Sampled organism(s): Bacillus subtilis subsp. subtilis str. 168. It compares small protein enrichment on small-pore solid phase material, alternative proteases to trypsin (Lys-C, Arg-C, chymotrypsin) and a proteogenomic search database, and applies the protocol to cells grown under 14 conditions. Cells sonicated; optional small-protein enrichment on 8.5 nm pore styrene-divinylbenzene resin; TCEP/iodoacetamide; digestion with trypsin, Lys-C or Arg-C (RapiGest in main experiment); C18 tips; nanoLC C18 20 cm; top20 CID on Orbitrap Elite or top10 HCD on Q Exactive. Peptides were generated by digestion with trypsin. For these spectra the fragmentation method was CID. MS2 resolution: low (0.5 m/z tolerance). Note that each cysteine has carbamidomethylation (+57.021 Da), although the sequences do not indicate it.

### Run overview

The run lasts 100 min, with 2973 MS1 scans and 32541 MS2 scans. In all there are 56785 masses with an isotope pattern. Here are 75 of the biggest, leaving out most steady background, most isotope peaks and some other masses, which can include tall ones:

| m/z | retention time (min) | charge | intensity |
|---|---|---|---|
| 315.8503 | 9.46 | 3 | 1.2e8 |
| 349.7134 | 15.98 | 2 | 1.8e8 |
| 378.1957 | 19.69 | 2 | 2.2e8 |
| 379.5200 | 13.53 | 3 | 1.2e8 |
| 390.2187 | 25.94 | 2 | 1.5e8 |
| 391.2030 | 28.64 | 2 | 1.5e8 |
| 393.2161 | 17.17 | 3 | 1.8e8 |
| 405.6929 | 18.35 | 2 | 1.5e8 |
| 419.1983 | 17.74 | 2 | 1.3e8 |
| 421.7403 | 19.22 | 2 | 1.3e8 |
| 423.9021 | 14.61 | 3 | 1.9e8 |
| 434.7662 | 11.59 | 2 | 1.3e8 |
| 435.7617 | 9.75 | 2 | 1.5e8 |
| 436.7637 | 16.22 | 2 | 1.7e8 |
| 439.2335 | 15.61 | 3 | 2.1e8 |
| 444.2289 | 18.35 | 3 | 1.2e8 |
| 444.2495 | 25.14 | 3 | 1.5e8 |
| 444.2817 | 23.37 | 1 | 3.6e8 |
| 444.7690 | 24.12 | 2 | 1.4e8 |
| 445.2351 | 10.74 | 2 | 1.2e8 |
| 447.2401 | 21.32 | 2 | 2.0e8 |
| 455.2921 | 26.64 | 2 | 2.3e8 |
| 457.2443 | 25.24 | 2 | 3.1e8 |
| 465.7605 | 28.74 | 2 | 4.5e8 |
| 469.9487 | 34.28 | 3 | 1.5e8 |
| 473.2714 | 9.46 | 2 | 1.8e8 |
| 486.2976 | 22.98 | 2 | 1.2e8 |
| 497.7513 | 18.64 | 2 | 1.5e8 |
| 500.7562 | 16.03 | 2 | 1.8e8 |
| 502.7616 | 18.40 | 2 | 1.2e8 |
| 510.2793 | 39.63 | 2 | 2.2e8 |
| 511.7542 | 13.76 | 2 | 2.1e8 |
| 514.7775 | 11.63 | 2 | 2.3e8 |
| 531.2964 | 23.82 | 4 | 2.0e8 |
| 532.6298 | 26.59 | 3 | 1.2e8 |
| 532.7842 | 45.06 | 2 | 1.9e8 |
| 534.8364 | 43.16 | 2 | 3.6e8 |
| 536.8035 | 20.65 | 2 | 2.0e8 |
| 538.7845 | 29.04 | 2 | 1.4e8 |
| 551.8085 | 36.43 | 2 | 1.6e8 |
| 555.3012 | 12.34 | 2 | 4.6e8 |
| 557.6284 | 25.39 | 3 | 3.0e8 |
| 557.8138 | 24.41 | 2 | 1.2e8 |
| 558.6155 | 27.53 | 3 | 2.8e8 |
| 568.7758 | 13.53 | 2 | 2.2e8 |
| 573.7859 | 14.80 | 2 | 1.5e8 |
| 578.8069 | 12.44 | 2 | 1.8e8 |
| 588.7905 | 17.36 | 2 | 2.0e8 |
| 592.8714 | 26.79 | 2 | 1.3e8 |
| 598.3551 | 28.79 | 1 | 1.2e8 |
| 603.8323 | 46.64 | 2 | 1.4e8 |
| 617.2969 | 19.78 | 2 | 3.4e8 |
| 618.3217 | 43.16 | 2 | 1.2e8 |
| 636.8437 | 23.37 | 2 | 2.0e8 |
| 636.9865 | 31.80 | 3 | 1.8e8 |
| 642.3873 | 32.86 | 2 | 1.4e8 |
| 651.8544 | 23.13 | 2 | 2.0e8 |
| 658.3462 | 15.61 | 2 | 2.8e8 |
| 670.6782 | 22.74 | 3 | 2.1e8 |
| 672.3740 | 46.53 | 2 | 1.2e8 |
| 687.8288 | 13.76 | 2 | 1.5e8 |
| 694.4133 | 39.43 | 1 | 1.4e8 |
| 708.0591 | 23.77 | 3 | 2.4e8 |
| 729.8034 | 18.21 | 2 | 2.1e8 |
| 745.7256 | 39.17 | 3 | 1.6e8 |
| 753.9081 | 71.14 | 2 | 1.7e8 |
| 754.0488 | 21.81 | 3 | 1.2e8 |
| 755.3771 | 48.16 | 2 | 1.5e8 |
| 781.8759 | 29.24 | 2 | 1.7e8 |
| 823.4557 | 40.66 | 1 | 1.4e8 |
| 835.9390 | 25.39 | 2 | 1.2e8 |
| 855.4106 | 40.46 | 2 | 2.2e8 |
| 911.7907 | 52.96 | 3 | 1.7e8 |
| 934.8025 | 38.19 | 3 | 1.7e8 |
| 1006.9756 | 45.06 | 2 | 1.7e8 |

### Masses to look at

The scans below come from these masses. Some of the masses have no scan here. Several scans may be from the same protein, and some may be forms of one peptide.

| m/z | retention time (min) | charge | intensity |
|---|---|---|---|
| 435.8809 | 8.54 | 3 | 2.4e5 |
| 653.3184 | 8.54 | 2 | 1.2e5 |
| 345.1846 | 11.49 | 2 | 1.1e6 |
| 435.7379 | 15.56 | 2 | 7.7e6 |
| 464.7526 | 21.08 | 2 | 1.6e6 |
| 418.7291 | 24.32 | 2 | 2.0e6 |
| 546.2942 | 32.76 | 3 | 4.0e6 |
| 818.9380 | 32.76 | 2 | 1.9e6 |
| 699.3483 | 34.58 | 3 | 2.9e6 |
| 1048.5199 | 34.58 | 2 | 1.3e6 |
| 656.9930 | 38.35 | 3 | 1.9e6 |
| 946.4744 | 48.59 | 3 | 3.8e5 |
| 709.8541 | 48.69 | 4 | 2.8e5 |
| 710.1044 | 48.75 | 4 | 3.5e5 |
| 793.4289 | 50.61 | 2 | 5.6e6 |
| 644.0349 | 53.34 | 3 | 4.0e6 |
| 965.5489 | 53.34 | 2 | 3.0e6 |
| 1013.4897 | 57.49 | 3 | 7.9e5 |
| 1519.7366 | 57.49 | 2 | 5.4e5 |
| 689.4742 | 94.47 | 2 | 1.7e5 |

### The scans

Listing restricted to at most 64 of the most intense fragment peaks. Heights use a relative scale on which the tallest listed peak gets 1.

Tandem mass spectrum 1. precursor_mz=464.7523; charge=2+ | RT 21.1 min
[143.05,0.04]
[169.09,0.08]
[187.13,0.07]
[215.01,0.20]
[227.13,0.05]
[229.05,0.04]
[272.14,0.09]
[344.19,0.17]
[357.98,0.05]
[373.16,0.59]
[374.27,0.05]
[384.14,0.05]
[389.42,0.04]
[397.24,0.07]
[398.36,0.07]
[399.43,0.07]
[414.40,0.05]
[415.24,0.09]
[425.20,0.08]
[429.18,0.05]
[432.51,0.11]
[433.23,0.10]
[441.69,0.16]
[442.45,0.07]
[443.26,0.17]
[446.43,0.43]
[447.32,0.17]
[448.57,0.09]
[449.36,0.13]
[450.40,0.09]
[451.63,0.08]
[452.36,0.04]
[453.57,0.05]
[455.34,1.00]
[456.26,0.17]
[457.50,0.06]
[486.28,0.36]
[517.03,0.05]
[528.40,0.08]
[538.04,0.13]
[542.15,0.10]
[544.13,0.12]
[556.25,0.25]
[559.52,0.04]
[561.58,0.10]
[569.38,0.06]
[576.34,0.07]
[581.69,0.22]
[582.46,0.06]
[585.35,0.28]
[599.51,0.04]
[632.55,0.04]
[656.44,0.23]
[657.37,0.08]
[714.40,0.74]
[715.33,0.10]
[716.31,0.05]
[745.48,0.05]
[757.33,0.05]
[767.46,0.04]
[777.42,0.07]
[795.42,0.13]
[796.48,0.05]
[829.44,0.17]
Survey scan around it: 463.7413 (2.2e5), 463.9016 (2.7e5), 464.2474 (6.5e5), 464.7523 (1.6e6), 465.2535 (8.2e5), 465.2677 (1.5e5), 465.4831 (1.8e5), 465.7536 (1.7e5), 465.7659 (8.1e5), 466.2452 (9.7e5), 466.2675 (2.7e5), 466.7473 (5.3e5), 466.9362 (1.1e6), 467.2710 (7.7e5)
Interpreted peaks: 373.16 [y3 +PEK] | 486.28 [y4 +I] | 585.35 [y5 +V] | 714.40 [y6 +E] | 829.44 [y7 +D] | 215.01 [b2 +VD] | 344.19 [b3 +E] | 443.26 [b4 +V] | 556.25 [b5 +I] | 425.20 [b4-18] | 187.13 [a2] | 415.24 [y7^2 or a4] | 455.34 [parent-18^2] | 374.27 [y3 iso1] | 715.33 [y6 iso1]
Peptide call: VDEVIPEK
Confidence in the match: 0.99
Other possibilities: none

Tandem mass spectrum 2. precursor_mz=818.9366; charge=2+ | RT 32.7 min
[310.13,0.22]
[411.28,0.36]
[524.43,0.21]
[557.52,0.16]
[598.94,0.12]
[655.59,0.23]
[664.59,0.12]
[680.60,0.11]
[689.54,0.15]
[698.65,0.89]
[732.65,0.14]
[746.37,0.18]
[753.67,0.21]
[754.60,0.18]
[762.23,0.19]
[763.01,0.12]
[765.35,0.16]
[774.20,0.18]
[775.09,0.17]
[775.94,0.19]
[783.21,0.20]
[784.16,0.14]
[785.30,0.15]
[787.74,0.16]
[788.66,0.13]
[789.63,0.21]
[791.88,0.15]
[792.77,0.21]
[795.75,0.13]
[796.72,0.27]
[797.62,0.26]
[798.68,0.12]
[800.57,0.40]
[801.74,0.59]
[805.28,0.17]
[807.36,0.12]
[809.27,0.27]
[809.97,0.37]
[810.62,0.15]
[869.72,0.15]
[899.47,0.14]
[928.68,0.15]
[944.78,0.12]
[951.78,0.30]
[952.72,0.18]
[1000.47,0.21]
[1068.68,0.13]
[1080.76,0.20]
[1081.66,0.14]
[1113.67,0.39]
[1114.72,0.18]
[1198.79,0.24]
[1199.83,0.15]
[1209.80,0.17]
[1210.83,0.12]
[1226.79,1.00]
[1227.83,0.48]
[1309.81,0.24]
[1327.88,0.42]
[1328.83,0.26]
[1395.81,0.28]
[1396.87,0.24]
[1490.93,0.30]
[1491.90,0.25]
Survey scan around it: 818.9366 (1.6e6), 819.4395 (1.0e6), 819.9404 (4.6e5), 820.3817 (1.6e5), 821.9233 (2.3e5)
Interpreted peaks: 310.13 [y2 +YK] | 411.28 [y3 +T] | 524.43 [y4 +I] | 951.78 [y8] | 1080.76 [y9 +E] | 1209.80 [y10 +E] | 1395.81 [y11 +W] | 698.65 [y11^2] | 557.52 [b4] | 899.47 [b7 +EGR] | 1000.47 [b8 +T] | 1113.67 [b9 +I] | 1226.79 [b10 +I] | 1327.88 [b11 +T] | 1490.93 [b12 +Y] | 1309.81 [b11-18] | 809.97 [parent-18^2] | 952.72 [y8 iso1] | 1081.66 [y9 iso1] | 1114.72 [b9 iso1] | 1210.83 [y10 iso1] | 1227.83 [b10 iso1] | 1328.83 [b11 iso1] | 1396.87 [y11 iso1] | 1491.90 [b12 iso1]
Peptide call: LQWEEGRTIITYK
Confidence in the match: 0.99
Other possibilities: none

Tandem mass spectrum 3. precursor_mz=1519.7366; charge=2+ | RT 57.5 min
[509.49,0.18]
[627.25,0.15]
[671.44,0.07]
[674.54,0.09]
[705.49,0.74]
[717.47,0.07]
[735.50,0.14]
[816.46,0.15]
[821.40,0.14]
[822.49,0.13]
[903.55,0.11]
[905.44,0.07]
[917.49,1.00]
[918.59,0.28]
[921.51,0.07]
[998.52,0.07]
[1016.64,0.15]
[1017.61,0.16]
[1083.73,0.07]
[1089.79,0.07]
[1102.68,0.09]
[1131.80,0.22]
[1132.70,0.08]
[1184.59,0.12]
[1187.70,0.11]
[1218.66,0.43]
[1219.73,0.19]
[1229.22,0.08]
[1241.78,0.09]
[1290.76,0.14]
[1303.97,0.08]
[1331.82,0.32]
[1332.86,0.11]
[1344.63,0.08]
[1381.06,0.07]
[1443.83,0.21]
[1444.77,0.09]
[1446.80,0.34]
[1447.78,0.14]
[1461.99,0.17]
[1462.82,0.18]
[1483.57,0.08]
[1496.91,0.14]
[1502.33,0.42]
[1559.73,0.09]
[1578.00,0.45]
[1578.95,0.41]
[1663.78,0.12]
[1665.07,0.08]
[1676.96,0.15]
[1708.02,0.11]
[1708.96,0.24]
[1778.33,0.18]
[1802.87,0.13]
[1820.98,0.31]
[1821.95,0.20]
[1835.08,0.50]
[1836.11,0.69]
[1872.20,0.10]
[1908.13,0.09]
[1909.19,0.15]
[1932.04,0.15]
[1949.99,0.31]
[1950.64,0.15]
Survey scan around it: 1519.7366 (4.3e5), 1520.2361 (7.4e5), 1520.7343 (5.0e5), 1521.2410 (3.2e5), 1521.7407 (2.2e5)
Interpreted peaks: 509.49 [y4] | 705.49 [y6 +PV] | 917.49 [y8 +PD] | 1016.64 [y9 +V] | 1131.80 [y10 +D] | 1218.66 [y11 +S] | 1331.82 [y12 +L] | 1446.80 [y13 +D] | 1578.00 [y14 +M] | 1676.96 [y15 +V] | 1835.08 [y17 +GT] | 1949.99 [y18 +D] | 1184.59 [y22^2] | 1290.76 [y24^2 +VI] | 671.44 [b6] | 921.51 [b8 +YS] | 1089.79 [b10 +PA] | 1708.02 [b16] | 1820.98 [b17 +L] | 1908.13 [b18 +S] | 998.52 [y9-18] | 1932.04 [y18-18] | 816.46 [b7-18] | 903.55 [b8-18] | 1344.63 [b13-18] | 1443.83 [b14-18] | 1802.87 [b17-18] | 918.59 [y8 iso1] | 1132.70 [y10 iso1] | 1219.73 [y11 iso1] | 1332.86 [y12 iso1] | 1444.77 [b14-18 iso1] | 1447.78 [y13 iso1] | 1578.95 [y14 iso1] | 1821.95 [b17 iso1] | 1836.11 [y17 iso1]
Peptide call: VTEEVIYSPADGTVMDLSDVPDPVFSQK
Confidence in the match: 0.99
Other possibilities: none

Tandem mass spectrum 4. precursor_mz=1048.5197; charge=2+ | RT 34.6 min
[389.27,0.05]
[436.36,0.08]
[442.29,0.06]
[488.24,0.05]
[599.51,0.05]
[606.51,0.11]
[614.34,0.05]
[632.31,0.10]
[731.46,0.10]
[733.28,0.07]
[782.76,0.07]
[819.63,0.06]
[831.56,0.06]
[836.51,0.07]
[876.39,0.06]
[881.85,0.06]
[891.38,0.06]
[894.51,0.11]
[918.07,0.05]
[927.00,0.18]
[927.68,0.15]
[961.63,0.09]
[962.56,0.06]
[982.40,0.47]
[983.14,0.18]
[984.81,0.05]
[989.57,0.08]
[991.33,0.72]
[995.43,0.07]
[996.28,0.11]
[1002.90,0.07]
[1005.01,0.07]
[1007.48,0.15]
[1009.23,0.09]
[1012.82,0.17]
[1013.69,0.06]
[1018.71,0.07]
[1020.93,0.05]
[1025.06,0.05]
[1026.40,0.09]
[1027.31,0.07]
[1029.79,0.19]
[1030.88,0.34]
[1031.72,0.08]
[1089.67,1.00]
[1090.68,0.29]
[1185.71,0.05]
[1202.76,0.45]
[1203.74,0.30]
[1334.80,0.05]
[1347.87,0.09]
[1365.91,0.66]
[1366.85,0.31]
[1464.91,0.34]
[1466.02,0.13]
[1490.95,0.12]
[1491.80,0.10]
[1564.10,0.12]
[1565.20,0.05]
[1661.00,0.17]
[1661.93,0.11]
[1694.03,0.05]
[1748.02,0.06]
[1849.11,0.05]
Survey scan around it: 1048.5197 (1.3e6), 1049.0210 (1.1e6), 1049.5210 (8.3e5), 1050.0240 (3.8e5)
Interpreted peaks: 436.36 [y4] | 606.51 [y6 +GI] | 836.51 [y8 +TE] | 1089.67 [y10 +PR] | 1202.76 [y11 +L] | 1365.91 [y12 +Y] | 1464.91 [y13 +V] | 733.28 [y13^2] | 1564.10 [y14 +V] | 782.76 [y14^2] | 927.00 [y16^2 +CE] | 991.33 [y17^2 +Q] | 632.31 [b5] | 731.46 [b6 +V] | 894.51 [b7 +Y] | 1007.48 [b8 +L] | 1490.95 [b12] | 1661.00 [b14 +GI] | 1748.02 [b15 +S] | 1849.11 [b16 +T] | 819.63 [y8-17] | 1185.71 [y11-17] | 1347.87 [y12-18] | 918.07 [y16-18^2] | 982.40 [y17-18^2] | 614.34 [b5-18] | 876.39 [b7-18] | 989.57 [b8-18] | 1090.68 [y10 iso1] | 1203.74 [y11 iso1] | 1366.85 [y12 iso1] | 1466.02 [y13 iso1] | 1491.80 [b12 iso1] | 1565.20 [y14 iso1] | 1661.93 [b14 iso1]
Peptide call: DQCEVVYLPRTEGISTTK
Confidence in the match: 0.99
Other possibilities: none

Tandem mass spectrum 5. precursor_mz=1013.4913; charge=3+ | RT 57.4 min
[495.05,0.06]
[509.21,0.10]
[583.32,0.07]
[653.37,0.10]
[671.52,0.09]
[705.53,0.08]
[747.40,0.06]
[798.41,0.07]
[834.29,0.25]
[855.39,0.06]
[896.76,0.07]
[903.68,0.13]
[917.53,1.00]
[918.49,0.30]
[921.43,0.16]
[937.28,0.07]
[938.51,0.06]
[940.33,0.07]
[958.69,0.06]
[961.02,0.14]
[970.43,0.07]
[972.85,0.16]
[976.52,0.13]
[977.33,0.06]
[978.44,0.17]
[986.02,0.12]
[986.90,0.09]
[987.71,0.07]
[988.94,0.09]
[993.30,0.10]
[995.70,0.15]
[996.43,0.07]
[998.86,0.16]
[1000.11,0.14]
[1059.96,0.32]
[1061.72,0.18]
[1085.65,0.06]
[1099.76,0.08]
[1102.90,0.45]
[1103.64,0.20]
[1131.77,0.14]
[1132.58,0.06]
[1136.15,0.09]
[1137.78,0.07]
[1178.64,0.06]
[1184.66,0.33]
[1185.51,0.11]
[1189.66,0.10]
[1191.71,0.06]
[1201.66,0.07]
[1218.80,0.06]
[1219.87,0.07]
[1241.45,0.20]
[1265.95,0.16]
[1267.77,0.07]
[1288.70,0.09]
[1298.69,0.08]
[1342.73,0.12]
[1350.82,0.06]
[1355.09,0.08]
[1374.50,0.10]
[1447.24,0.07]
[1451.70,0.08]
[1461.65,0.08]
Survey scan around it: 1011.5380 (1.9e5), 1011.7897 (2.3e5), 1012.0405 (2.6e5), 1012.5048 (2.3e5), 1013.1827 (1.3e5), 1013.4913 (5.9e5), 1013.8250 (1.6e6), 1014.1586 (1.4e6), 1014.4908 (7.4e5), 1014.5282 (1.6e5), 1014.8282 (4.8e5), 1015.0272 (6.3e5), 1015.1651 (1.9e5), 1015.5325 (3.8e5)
The same neutral mass as scan 3, in a different charge state and at about the same time. Recurring here: that scan's b6, b8, y4, y6, y8, y10 and y22^2.
Interpreted peaks: 509.21 [y4] | 705.53 [y6 +PV] | 917.53 [y8 +PD] | 1131.77 [y10 +DV] | 1059.96 [y20^2] | 1102.90 [y21^2 +S] | 1184.66 [y22^2 +Y] | 1241.45 [y23^2 +I] | 1355.09 [y25^2 +EV] | 671.52 [b6] | 834.29 [b7 +Y] | 921.43 [b8 +S] | 1461.65 [b14] | 1061.72 [b20^2] | 1265.95 [b24^2] | 653.37 [b6-18] | 918.49 [y8 iso1] | 1132.58 [y10 iso1]
Peptide call: VTEEVIYSPADGTVMDLSDVPDPVFSQK
Confidence in the match: 0.90
Other possibilities: none

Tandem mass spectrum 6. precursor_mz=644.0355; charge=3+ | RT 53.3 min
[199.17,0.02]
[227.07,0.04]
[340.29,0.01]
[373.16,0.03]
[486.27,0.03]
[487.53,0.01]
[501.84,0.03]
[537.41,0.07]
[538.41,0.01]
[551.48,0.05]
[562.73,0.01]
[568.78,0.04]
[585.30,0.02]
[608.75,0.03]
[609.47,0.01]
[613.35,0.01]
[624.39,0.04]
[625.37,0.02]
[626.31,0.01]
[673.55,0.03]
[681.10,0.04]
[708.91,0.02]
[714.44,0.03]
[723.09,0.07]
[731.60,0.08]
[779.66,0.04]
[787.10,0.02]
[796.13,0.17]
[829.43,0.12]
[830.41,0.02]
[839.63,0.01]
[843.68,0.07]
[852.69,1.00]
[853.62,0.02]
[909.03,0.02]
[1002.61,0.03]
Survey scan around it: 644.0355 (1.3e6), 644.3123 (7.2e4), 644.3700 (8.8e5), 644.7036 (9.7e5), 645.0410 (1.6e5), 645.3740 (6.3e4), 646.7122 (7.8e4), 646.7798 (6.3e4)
Compared with scan 1, the neutral mass is about 1001.59 Da heavier. Shared peaks include scan 1's y3, y4, y5, y6 and y7.
Interpreted peaks: 373.16 [y3 +PEK] | 486.27 [y4 +I] | 585.30 [y5 +V] | 714.44 [y6 +E] | 829.43 [y7 +D] | 624.39 [y10^2 +RYV] | 681.10 [y11^2 +I] | 731.60 [y12^2 +T] | 796.13 [y13^2 +E] | 852.69 [y14^2 +L] | 909.03 [y15^2 +I] | 227.07 [b2 +LI] | 340.29 [b3 +L] | 1002.61 [b8] | 501.84 [b8^2] | 551.48 [b9^2 +V] | 608.75 [b10^2 +D] | 673.55 [b11^2 +E] | 779.66 [b13^2 +VI] | 537.41 [y9-18^2] | 199.17 [a2] | 830.41 [y7 iso1]
Peptide call: LILETIRYVDEVIPEK
Confidence in the match: 0.99
Other possibilities: none

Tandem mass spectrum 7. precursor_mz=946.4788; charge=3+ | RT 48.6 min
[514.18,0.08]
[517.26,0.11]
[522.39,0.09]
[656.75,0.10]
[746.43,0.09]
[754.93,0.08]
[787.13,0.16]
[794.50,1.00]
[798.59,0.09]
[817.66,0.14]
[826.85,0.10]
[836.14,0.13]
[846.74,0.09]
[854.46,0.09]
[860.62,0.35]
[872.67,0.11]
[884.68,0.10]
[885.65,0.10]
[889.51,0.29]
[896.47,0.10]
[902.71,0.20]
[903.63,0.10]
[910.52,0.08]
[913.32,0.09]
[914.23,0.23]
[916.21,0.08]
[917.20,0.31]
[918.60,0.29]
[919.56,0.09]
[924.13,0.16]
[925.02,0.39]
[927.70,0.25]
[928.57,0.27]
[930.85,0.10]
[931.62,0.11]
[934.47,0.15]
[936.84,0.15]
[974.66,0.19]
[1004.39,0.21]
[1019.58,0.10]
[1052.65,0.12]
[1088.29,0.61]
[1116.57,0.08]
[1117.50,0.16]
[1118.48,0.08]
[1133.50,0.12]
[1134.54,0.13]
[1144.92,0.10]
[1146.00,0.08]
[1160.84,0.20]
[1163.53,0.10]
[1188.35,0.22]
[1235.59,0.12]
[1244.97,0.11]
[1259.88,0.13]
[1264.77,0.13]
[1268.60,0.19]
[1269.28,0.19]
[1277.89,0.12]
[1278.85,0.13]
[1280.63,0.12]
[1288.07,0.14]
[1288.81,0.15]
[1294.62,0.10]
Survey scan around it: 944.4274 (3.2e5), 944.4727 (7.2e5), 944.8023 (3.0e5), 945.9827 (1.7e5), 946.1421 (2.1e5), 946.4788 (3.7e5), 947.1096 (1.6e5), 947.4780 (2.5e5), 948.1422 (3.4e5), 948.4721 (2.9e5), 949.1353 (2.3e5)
Interpreted peaks: 517.26 [y5] | 889.51 [y9] | 1004.39 [y10 +D] | 1117.50 [y11 +I] | 1264.77 [y12 +F] | 1088.29 [y19^2] | 1144.92 [y20^2 +L] | 1188.35 [y21^2 +S] | 1244.97 [y22^2 +L] | 1288.07 [y23^2 +S] | 896.47 [b8] | 787.13 [b13^2] | 860.62 [b14^2 +F] | 917.20 [b15^2 +I] | 974.66 [b16^2 +D] | 1160.84 [b20^2] | 1268.60 [b22^2 +SE] | 1294.62 [b11-18] | 1052.65 [b18^2 or b9] | 1118.48 [y11 iso1]
Peptide call: M[Oxidation]NSLSLPHRYPFLFIDGVTDSEPGK at M+1
Confidence in the match: 0.90
Other possibilities: none

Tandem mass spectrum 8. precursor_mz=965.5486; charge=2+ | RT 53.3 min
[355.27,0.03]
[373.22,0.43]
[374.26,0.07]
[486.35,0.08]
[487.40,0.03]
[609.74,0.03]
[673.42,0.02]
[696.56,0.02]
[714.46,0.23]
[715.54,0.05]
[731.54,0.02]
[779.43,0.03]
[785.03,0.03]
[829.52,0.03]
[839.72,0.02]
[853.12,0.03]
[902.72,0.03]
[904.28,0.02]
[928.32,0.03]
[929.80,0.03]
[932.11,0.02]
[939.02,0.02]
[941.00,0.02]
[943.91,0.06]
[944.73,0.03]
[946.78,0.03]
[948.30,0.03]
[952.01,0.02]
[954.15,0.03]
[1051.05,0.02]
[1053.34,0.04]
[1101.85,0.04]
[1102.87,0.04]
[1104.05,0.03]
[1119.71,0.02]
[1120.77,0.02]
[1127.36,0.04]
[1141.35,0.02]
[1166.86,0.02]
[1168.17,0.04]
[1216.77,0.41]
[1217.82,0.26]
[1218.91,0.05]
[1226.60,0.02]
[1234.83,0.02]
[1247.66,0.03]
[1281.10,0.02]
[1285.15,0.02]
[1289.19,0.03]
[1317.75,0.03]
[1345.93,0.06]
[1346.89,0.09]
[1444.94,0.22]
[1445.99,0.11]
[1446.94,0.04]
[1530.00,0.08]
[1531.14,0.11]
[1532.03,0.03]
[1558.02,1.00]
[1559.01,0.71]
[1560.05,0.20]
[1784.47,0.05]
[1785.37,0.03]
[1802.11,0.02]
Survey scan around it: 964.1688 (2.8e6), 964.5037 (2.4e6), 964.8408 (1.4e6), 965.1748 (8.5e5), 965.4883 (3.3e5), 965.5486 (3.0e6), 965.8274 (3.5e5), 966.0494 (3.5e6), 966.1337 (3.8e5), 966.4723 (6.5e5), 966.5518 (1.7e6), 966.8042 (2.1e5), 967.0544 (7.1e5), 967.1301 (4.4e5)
Same neutral mass as scan 6, in a different charge state and at about the same time. The peaks in common include scan 6's y3, y4, y6, y7 and y12^2.
Interpreted peaks: 373.22 [y3 +PEK] | 486.35 [y4 +I] | 714.46 [y6 +EV] | 829.52 [y7 +D] | 1247.66 [y10 +RYV] | 731.54 [y12^2 +TI] | 839.72 [b7] | 1101.85 [b9 +YV] | 1216.77 [b10 +D] | 1345.93 [b11 +E] | 1444.94 [b12 +V] | 1558.02 [b13 +I] | 355.27 [y3-18] | 696.56 [y6-18] | 1530.00 [a13] | 374.26 [y3 iso1] | 487.40 [y4 iso1] | 715.54 [y6 iso1] | 1217.82 [b10 iso1] | 1445.99 [b12 iso1] | 1559.01 [b13 iso1]
Peptide call: LILETIRYVDEVIPEK
Confidence in the match: 0.99
Other possibilities: none

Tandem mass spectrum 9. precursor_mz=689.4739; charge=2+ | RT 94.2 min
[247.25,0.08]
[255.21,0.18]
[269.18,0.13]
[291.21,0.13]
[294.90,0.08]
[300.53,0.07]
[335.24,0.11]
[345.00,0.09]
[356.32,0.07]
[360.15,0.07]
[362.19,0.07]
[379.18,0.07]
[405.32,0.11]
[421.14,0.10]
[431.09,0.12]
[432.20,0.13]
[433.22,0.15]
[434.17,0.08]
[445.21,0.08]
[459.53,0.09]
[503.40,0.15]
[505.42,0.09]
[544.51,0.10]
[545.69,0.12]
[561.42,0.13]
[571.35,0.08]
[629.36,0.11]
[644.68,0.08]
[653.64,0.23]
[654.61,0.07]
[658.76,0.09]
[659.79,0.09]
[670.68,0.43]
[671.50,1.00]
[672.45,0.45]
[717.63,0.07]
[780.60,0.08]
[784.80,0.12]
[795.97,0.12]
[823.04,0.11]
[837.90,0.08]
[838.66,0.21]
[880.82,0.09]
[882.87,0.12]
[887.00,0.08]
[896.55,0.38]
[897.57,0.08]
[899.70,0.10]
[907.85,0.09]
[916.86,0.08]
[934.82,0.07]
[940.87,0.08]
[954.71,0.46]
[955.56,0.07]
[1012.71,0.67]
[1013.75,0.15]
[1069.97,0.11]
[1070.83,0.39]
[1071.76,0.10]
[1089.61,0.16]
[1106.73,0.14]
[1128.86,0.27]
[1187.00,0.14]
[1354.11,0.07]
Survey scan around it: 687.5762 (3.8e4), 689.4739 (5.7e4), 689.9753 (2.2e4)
Interpreted peaks: nothing assigned
Peptide call: not identified

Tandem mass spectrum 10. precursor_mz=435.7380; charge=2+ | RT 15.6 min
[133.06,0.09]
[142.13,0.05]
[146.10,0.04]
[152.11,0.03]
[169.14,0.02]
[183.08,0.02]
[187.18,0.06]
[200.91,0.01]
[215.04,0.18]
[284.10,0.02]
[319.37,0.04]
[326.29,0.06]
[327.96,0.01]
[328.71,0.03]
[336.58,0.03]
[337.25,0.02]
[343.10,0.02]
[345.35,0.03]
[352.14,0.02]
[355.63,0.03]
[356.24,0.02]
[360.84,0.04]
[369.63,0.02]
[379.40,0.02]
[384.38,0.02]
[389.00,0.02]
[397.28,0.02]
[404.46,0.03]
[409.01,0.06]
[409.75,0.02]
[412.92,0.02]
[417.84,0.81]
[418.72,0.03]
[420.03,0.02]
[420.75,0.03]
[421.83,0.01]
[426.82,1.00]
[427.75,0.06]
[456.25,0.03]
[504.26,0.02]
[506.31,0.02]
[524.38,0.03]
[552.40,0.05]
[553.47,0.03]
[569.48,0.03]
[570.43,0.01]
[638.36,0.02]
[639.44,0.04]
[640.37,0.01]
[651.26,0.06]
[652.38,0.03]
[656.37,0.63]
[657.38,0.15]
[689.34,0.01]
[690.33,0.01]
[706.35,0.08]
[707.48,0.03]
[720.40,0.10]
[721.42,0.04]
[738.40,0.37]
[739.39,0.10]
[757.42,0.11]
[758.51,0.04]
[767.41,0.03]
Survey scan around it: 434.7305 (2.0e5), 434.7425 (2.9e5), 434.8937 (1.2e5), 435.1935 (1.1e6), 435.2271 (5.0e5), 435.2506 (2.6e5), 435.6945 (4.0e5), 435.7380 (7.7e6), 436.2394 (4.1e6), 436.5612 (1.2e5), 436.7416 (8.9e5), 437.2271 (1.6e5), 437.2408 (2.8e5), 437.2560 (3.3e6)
Interpreted peaks: 133.06 [y1 +N] | 456.25 [y4 +HSV] | 569.48 [y5 +L] | 656.37 [y6 +S] | 328.71 [y6^2] | 757.42 [y7 +T] | 738.40 [b7] | 720.40 [b7-18] | 187.18 [a2] | 524.38 [a5] | 215.04 [b2 or y2-17] | 426.82 [parent-18^2] | 570.43 [y5 iso1] | 657.38 [y6 iso1] | 721.42 [b7-18 iso1] | 758.51 [y7 iso1]
Peptide call: LTSLHSVN
Confidence in the match: 0.99
Other possibilities: none

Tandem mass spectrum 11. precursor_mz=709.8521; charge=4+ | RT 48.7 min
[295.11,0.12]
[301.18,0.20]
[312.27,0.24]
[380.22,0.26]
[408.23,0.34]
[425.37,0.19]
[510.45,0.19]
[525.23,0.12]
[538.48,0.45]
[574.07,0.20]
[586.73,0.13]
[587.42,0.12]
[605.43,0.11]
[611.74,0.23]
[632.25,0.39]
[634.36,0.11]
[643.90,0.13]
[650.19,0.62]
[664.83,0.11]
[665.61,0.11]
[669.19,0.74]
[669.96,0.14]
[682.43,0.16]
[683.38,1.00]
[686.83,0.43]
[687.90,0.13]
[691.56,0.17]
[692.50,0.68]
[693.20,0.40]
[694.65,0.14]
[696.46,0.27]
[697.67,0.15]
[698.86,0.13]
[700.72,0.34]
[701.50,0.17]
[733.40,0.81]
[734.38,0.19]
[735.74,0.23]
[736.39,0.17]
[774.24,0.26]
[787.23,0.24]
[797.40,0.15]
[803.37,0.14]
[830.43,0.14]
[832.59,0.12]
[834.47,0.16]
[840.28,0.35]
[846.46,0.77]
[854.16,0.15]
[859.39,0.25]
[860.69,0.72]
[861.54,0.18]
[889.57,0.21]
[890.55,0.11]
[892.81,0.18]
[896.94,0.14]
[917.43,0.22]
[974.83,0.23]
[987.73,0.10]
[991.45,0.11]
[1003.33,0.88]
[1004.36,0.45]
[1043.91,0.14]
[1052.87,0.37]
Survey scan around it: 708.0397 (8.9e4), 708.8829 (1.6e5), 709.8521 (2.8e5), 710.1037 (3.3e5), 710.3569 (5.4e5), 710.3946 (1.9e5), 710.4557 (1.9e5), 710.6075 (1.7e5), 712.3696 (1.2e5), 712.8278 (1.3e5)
Interpreted peaks: 301.18 [y3 +PGK] | 632.25 [y6 +DSE] | 733.40 [y7 +T] | 832.59 [y8 +V] | 889.57 [y9 +G] | 892.81 [y16^2] | 859.39 [y23^3] | 787.23 [b13^2] | 860.69 [b14^2 +F] | 974.83 [b16^2 +ID] | 650.19 [b16^3] | 1003.33 [b17^2 +G] | 669.19 [b17^3] | 1052.87 [b18^2 +V] | 846.46 [b22^3] | 734.38 [y7 iso1] | 890.55 [y9 iso1]
Peptide call: M[Oxidation]NSLSLPHRYPFLFIDGVTDSEPGK
Confidence in the match: 0.98
Other possibilities: none

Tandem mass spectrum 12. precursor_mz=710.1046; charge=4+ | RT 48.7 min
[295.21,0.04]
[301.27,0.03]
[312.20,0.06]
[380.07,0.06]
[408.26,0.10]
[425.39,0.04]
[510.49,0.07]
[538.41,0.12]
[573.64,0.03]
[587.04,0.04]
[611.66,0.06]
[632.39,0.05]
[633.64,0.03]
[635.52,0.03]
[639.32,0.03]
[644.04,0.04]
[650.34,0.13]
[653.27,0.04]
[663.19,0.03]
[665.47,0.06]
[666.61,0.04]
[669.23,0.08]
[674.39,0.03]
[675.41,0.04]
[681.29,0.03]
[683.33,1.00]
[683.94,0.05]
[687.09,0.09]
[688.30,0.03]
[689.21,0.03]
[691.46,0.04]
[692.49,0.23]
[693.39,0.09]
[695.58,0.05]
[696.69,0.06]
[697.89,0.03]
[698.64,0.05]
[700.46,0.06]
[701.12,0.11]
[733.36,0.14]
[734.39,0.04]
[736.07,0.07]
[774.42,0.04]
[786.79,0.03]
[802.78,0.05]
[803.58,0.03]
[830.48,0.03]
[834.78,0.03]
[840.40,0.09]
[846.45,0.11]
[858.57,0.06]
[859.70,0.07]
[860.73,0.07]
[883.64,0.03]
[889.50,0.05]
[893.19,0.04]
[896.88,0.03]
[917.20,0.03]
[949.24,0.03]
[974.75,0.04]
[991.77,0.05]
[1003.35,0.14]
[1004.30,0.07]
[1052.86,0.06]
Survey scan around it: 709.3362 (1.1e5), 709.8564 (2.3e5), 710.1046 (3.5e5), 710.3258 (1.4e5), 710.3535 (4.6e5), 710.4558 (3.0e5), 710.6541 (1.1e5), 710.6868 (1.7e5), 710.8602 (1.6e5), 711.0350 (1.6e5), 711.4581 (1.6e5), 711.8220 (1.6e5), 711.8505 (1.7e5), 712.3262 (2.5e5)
Interpreted peaks: 301.27 [y3 +PGK] | 632.39 [y6 +DSE] | 733.36 [y7 +T] | 889.50 [y9 +GV] | 650.34 [b16^3] | 1003.35 [b17^2 +G] | 669.23 [b17^3] | 846.45 [b22^3] | 734.39 [y7 iso1]
Peptide call: M[Oxidation]NSLSLPHRYPFLFIDGVTDSEPGK at M+1
Confidence in the match: 0.90
Other possibilities: M[Oxidation]N[Deamidated]SLSLPHRYPFLFIDGVTDSEPGK (confidence 0.10)

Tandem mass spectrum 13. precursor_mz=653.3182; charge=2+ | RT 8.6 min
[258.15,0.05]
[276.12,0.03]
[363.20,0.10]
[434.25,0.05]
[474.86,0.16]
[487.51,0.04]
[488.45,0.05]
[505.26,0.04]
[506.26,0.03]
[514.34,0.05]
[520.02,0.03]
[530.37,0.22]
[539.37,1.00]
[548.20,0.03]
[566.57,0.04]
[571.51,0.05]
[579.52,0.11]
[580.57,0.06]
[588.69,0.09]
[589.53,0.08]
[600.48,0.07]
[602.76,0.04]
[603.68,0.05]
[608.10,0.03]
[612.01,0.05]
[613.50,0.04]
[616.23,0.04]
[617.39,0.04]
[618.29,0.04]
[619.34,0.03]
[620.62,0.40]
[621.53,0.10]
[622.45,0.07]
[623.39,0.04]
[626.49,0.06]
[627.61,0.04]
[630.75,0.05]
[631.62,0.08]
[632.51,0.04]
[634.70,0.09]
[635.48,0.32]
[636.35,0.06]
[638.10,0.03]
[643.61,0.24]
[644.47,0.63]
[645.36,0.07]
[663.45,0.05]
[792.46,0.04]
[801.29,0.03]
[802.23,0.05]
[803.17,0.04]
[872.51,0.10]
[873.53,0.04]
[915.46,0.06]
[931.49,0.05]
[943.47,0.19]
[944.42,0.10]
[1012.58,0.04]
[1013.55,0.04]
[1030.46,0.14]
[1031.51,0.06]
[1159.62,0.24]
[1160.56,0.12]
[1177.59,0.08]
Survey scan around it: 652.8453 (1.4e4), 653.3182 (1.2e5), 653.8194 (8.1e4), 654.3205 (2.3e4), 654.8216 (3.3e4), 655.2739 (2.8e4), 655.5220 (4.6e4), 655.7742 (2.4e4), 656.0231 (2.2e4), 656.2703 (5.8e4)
Interpreted peaks: 276.12 [y2 +EK] | 363.20 [y3 +S] | 434.25 [y4 +A] | 505.26 [y5 +A] | 663.45 [y7 +GT] | 792.46 [y8 +E] | 474.86 [y9^2 +R] | 539.37 [y10^2 +E] | 514.34 [b4] | 801.29 [b7 +EGT] | 872.51 [b8 +A] | 943.47 [b9 +A] | 1030.46 [b10 +S] | 1159.62 [b11 +E] | 258.15 [y2-18] | 931.49 [y9-17] | 530.37 [y10-18^2] | 1012.58 [b10-18] | 915.46 [a9] | 644.47 [parent-18^2] | 873.53 [b8 iso1] | 944.42 [b9 iso1] | 1031.51 [b10 iso1] | 1160.56 [b11 iso1]
Peptide call: VEEREGTAASEK
Confidence in the match: 0.99
Other possibilities: none

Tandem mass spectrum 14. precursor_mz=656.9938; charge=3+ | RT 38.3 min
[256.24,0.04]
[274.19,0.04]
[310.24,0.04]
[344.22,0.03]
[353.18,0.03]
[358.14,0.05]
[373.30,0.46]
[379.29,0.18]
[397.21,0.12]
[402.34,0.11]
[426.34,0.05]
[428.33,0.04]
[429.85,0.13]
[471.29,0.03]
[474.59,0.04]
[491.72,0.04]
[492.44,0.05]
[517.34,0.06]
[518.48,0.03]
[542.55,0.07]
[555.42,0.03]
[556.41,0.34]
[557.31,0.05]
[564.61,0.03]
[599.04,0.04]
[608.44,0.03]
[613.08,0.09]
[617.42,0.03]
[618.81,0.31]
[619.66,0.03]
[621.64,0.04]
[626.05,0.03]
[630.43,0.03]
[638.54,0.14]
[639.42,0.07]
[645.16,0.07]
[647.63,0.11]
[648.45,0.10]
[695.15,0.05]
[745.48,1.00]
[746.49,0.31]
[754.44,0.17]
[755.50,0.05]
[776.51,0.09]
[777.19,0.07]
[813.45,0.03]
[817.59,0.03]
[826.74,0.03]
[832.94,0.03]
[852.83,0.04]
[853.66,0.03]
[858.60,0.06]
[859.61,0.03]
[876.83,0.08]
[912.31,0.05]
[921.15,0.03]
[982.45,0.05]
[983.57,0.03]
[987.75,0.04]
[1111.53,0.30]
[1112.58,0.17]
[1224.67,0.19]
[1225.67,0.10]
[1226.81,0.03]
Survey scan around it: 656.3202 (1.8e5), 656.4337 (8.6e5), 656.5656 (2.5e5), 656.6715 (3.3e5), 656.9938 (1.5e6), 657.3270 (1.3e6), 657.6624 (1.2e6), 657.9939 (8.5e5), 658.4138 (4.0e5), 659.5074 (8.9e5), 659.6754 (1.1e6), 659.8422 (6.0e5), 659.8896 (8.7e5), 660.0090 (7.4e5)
Interpreted peaks: 402.34 [y3 +VRK] | 517.34 [y4 +D] | 648.45 [y5 +M] | 745.48 [y6 +P] | 373.30 [y6^2] | 858.60 [y7 +I] | 429.85 [y7^2] | 987.75 [y8 +E] | 817.59 [y13^2] | 618.81 [y15^3 +GY] | 754.44 [b6] | 426.34 [b7^2 +P] | 982.45 [b8 +M] | 491.72 [b8^2] | 1111.53 [b9 +E] | 556.41 [b9^2] | 1224.67 [b10 +I] | 613.08 [b10^2] | 630.43 [y5-18] | 518.48 [y4 iso1] | 746.49 [y6 iso1] | 755.50 [b6 iso1] | 859.61 [y7 iso1] | 983.57 [b8 iso1] | 1112.58 [b9 iso1] | 1225.67 [b10 iso1]
Peptide call: DGYRVYPMEIPMDVRK
Confidence in the match: 0.99
Other possibilities: none

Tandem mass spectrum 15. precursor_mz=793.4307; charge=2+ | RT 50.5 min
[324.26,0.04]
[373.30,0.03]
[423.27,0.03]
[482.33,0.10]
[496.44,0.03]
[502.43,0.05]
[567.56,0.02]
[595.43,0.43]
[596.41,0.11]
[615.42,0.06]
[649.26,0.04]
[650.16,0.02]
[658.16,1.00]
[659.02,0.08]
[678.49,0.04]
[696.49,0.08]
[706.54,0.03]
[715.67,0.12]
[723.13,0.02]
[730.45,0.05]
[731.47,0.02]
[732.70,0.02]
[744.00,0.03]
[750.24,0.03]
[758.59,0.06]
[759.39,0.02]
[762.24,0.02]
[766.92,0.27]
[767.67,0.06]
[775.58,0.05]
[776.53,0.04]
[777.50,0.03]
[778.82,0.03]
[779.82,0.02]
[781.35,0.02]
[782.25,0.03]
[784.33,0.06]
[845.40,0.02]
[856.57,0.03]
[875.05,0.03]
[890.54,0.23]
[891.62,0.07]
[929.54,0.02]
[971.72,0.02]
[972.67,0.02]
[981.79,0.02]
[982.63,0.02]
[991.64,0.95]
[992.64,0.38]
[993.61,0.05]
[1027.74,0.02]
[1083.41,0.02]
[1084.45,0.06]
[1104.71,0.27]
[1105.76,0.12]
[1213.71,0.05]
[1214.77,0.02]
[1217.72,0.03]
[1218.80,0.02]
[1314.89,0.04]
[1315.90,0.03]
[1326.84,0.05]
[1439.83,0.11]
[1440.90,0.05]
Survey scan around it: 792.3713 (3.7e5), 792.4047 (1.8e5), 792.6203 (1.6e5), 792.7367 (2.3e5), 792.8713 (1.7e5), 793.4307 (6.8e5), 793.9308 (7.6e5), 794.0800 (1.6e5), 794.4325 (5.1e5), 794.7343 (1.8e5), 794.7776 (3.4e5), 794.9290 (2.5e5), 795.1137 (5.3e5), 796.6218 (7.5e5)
Interpreted peaks: 373.30 [y3 +LIK] | 502.43 [y4 +E] | 615.42 [y5 +L] | 730.45 [y6 +D] | 890.54 [y7 +C] | 991.64 [y8 +T] | 496.44 [y8^2] | 1104.71 [y9 +I] | 1217.72 [y10 +L] | 1314.89 [y11 +P] | 658.16 [y11^2] | 715.67 [y12^2 +D] | 744.00 [y13^2 +G] | 482.33 [b5] | 595.43 [b6 +I] | 696.49 [b7 +T] | 856.57 [b8 +C] | 1213.71 [b11 +DLE] | 1326.84 [b12 +L] | 1439.83 [b13 +I] | 678.49 [b7-18] | 596.41 [b6 iso1] | 731.47 [y6 iso1] | 891.62 [y7 iso1] | 992.64 [y8 iso1] | 1105.76 [y9 iso1] | 1214.77 [b11 iso1] | 1218.80 [y10 iso1] | 1315.90 [y11 iso1] | 1440.90 [b13 iso1]
Peptide call: VGDPLITCDLELIK
Confidence in the match: 0.99
Other possibilities: none

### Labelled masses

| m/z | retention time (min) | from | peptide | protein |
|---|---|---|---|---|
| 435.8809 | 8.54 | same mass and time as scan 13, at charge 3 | VEEREGTAASEK | mtnW |
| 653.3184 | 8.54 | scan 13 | VEEREGTAASEK | mtnW |
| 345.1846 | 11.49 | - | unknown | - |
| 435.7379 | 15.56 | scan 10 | LTSLHSVN | ytmB |
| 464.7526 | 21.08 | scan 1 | VDEVIPEK | tagD |
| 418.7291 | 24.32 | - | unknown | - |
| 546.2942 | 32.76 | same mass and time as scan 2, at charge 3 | LQWEEGRTIITYK | ytmB |
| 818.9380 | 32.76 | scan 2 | LQWEEGRTIITYK | ytmB |
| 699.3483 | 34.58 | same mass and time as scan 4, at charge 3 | DQCEVVYLPRTEGISTTK | tagD |
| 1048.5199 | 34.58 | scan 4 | DQCEVVYLPRTEGISTTK | tagD |
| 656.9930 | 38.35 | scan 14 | DGYRVYPMEIPMDVRK | ytmB |
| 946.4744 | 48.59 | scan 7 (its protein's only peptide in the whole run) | M[Oxidation]NSLSLPHRYPFLFIDGVTDSEPGK at M+1 | ycsD (rests on one peptide) |
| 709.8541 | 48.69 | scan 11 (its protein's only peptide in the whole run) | M[Oxidation]NSLSLPHRYPFLFIDGVTDSEPGK | ycsD (rests on one peptide) |
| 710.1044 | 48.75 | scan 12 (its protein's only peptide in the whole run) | M[Oxidation]NSLSLPHRYPFLFIDGVTDSEPGK at M+1 | ycsD (rests on one peptide) |
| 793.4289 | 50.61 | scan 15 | VGDPLITCDLELIK | ptsA |
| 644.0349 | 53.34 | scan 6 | LILETIRYVDEVIPEK | tagD |
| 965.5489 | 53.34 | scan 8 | LILETIRYVDEVIPEK | tagD |
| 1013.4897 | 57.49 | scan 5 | VTEEVIYSPADGTVMDLSDVPDPVFSQK | ptsA |
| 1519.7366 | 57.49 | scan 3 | VTEEVIYSPADGTVMDLSDVPDPVFSQK | ptsA |
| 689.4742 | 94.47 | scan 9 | unknown | - |

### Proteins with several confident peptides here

- Scans 1, 4, 6 and 8: 3 peptides of Glycerol-3-phosphate cytidylyltransferase (tagD, P27623). These scans cover residues 57-72 and 104-121 of its 129 residues.
- Scans 2, 10 and 14: 3 peptides of Uncharacterized protein YtmB (ytmB, O34365). These scans cover residues 30-45 and 60-80 of its 80 residues.
- Scans 3, 5 and 15: 2 peptides of Phosphotransferase enzyme IIA component PtsA (ptsA, P50829). These scans cover residues 15-42 and 113-126 of its 168 residues.